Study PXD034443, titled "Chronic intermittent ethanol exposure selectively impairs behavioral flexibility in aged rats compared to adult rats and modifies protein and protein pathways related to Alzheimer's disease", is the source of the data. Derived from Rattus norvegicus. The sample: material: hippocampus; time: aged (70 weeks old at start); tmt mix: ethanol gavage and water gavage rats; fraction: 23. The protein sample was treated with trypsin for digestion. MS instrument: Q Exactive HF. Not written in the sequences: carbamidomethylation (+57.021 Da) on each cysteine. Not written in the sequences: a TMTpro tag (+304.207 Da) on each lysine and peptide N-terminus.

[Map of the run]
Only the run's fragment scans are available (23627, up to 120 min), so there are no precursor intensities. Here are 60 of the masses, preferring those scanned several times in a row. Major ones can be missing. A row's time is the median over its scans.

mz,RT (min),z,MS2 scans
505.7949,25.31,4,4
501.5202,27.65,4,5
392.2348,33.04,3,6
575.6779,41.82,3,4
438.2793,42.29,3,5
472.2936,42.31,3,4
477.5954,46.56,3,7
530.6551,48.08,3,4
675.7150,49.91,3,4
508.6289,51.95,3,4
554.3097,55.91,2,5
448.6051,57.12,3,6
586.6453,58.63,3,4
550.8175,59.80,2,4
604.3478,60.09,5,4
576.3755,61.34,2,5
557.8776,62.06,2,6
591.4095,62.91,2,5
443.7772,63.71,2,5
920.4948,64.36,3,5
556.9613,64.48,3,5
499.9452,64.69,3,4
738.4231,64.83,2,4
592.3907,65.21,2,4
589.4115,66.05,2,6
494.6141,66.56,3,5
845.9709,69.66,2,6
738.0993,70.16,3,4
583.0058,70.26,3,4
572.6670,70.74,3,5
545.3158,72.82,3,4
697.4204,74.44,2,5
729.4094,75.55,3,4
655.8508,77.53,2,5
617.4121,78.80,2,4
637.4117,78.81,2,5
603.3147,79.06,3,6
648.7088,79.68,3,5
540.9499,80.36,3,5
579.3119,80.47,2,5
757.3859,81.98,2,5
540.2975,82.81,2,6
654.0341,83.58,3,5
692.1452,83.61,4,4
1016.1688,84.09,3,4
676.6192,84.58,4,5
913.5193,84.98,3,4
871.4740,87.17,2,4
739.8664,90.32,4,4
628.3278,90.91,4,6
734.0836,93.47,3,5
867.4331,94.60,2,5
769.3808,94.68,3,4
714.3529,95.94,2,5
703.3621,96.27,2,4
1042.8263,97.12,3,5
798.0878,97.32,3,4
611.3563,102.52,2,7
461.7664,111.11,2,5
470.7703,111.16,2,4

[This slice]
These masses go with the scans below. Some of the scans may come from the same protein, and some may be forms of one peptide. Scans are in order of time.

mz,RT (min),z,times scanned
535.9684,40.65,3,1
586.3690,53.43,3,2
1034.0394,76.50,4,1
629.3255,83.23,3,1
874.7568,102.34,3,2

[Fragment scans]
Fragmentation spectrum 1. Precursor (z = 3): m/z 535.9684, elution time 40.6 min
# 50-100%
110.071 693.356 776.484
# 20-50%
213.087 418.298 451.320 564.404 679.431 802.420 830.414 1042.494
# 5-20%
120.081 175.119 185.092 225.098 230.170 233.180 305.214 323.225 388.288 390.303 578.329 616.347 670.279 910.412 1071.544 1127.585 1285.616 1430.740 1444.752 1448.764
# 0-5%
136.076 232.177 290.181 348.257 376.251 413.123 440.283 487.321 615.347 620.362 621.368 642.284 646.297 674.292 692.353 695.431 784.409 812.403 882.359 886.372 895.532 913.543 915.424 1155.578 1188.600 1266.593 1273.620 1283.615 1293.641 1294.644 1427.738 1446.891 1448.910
Sequence: ICDHPDIK (confidence 0.99)
Fragment matches: H immonium (110.07); internal PD-CO (185.09); internal PD (213.09); intact tag (305.21); a1 (390.30); internal CDH (413.12); b1 (418.30); y1 (451.32); y2 (564.40); b2 (578.33); y3 (679.43); b3 (693.36); y4 (776.48); a4 (802.42); b4-H2O (812.40); b4 (830.41); y5-H2O (895.53); y5 (913.54); b6 (1042.49); a7 (1127.59); b7 (1155.58); y7 (1188.60)

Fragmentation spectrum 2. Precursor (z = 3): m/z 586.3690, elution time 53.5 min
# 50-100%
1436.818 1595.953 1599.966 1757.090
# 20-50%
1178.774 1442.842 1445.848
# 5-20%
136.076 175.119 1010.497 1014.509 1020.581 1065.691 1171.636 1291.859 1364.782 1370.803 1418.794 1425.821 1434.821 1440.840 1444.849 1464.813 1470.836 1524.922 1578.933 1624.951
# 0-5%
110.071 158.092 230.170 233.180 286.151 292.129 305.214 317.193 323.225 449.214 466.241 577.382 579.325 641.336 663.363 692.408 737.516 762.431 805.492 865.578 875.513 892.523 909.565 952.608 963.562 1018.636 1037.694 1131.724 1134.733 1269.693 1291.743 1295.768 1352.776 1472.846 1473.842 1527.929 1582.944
Sequence: KGASLLLYQR (confidence 0.99)
Fragment matches: Y immonium (136.08); y1-NH3 (158.09); y1 (175.12); y2-NH3 (286.15); intact tag (305.21); y3-NH3 (449.21); y3 (466.24); y4 (579.33); y5 (692.41); b1 (737.52); y6 (805.49); b3 (865.58); y7 (892.52); b4 (952.61); y8 (963.56); y9 (1020.58); a5 (1037.69); b5 (1065.69); b6 (1178.77); b7 (1291.86); parent (1757.09)

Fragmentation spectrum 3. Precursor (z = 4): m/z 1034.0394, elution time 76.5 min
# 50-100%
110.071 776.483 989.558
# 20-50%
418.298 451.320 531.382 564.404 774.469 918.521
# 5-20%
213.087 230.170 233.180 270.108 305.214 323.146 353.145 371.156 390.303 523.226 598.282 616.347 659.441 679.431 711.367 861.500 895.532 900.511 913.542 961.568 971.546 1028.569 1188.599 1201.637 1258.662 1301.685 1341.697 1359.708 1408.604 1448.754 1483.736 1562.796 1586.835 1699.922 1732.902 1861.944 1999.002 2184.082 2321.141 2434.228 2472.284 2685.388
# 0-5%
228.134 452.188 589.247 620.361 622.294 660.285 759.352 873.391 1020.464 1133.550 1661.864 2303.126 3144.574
Against scan 1, this peptide measures about 2527.25 Da heavier. Recurring here: scan 1's b1, y1, y2, y3, y4, y5 and y7.
Sequence: LLQDSGAPDGTLNIIHGQHEAVNFICDHPDIK (confidence 0.99)
Fragment matches: H immonium (110.07); internal PD (213.09); internal LN (228.13); internal PDG (270.11); intact tag (305.21); internal HGQ (323.15); internal PDGT (371.16); a1 (390.30); b1 (418.30); y1 (451.32); internal GQHE (452.19); b2 (531.38); y2 (564.40); internal PDGTLN (598.28); b3 (659.44); y3 (679.43); b4 (774.47); y4 (776.48); b5 (861.50); y5-H2O (895.53); b6-H2O (900.51); y5 (913.54); b6 (918.52); a7 (961.57); b7-H2O (971.55); b7 (989.56); y6 (1028.57); y7 (1188.60); b9 (1201.64); b10 (1258.66); y8 (1301.69); b11-H2O (1341.70); b11 (1359.71); y9 (1448.75); y10 (1562.80); b13 (1586.84); y11 (1661.86); b14 (1699.92); y12 (1732.90); y13 (1861.94); y14 (1999.00); y16 (2184.08); y17-H2O (2303.13); y17 (2321.14); y18 (2434.23); b21 (2472.28); b23 (2685.39); y25 (3144.57)

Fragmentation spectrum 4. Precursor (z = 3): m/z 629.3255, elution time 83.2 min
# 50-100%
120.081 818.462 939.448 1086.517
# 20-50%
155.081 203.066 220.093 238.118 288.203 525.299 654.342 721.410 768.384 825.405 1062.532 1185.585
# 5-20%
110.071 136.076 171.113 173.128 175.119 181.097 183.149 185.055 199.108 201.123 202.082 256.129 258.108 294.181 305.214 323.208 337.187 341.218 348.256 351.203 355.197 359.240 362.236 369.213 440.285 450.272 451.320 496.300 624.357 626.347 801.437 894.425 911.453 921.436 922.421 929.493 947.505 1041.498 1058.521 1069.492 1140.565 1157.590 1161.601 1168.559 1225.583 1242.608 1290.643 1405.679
Sequence: GYENGNFVGPTIISN (confidence 0.99)
Fragment matches: F immonium (120.08); Y immonium (136.08); internal GP (155.08); internal PT-CO (171.11); internal IS-CO (173.13); internal PT-H2O (181.10); internal PT (199.11); internal IS (201.12); y2-H2O (202.08); y2-NH3 (203.07); y2 (220.09); internal GPT-H2O (238.12); internal GPT (256.13); intact tag (305.21); internal VGPT (355.20); b1 (362.24); internal GPTI (369.21); b2 (525.30); a3 (626.35); b3 (654.34); b4 (768.38); b5 (825.41); a6 (911.45); b6-H2O (921.44); b6-NH3 (922.42); b6 (939.45); a7 (1058.52); b7-NH3 (1069.49); b7 (1086.52); a8 (1157.59); b8-NH3 (1168.56); b8 (1185.59); b9-NH3 (1225.58); b9 (1242.61)

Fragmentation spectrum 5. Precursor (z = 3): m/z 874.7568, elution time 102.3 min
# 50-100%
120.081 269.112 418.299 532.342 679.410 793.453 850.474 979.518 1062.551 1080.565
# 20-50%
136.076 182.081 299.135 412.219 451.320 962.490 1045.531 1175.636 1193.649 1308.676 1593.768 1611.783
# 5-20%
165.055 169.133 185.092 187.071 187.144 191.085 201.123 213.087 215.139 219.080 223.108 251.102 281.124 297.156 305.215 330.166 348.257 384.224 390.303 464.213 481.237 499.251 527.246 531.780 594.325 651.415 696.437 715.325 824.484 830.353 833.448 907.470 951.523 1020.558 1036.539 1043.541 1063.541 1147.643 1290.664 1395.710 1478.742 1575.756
Sequence: LNFNGETLDSTDPSNLSLMSY (confidence 0.99)
Fragment matches: F immonium (120.08); Y immonium (136.08); y1 (182.08); internal PS (185.09); internal GE (187.07); internal TL-CO (187.14); internal MS-CO (191.09); internal LS (201.12); internal DP (213.09); internal TL (215.14); internal MS (219.08); y2-H2O (251.10); y2 (269.11); internal PSN-H2O (281.12); internal PSN (299.14); intact tag (305.22); internal TLD (330.17); a1 (390.30); internal PSNL (412.22); b1 (418.30); internal PSNLS (499.25); b2 (532.34); a3 (651.42); b3 (679.41); b4 (793.45); b5-NH3 (833.45); b5 (850.47); a6 (951.52); b6-NH3 (962.49); b6 (979.52); b7-H2O (1062.55); b7-NH3 (1063.54); b7 (1080.57); b8-H2O (1175.64); b8 (1193.65); b9-H2O (1290.66); b9 (1308.68); b10 (1395.71); b11-H2O (1478.74); b12-H2O (1593.77); b12 (1611.78)

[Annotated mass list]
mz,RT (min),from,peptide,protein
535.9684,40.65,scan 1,ICDHPDIK,Aldh6a1
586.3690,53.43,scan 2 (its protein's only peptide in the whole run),KGASLLLYQR,Srgap2 (rests on one peptide)
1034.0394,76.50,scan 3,LLQDSGAPDGTLNIIHGQHEAVNFICDHPDIK,Aldh6a1
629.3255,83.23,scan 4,GYENGNFVGPTIISN,Aldh6a1
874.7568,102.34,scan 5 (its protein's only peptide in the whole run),LNFNGETLDSTDPSNLSLMSY,Nlrx1 (rests on one peptide)

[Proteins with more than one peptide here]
- Scans 1, 3 and 4: 3 peptides of Methylmalonate-semialdehyde/malonate-semialdehyde dehydrogenase [acylating], mitochondrial (Aldh6a1, Q02253). These scans cover residues 224-255 and 392-406 of its 535 residues.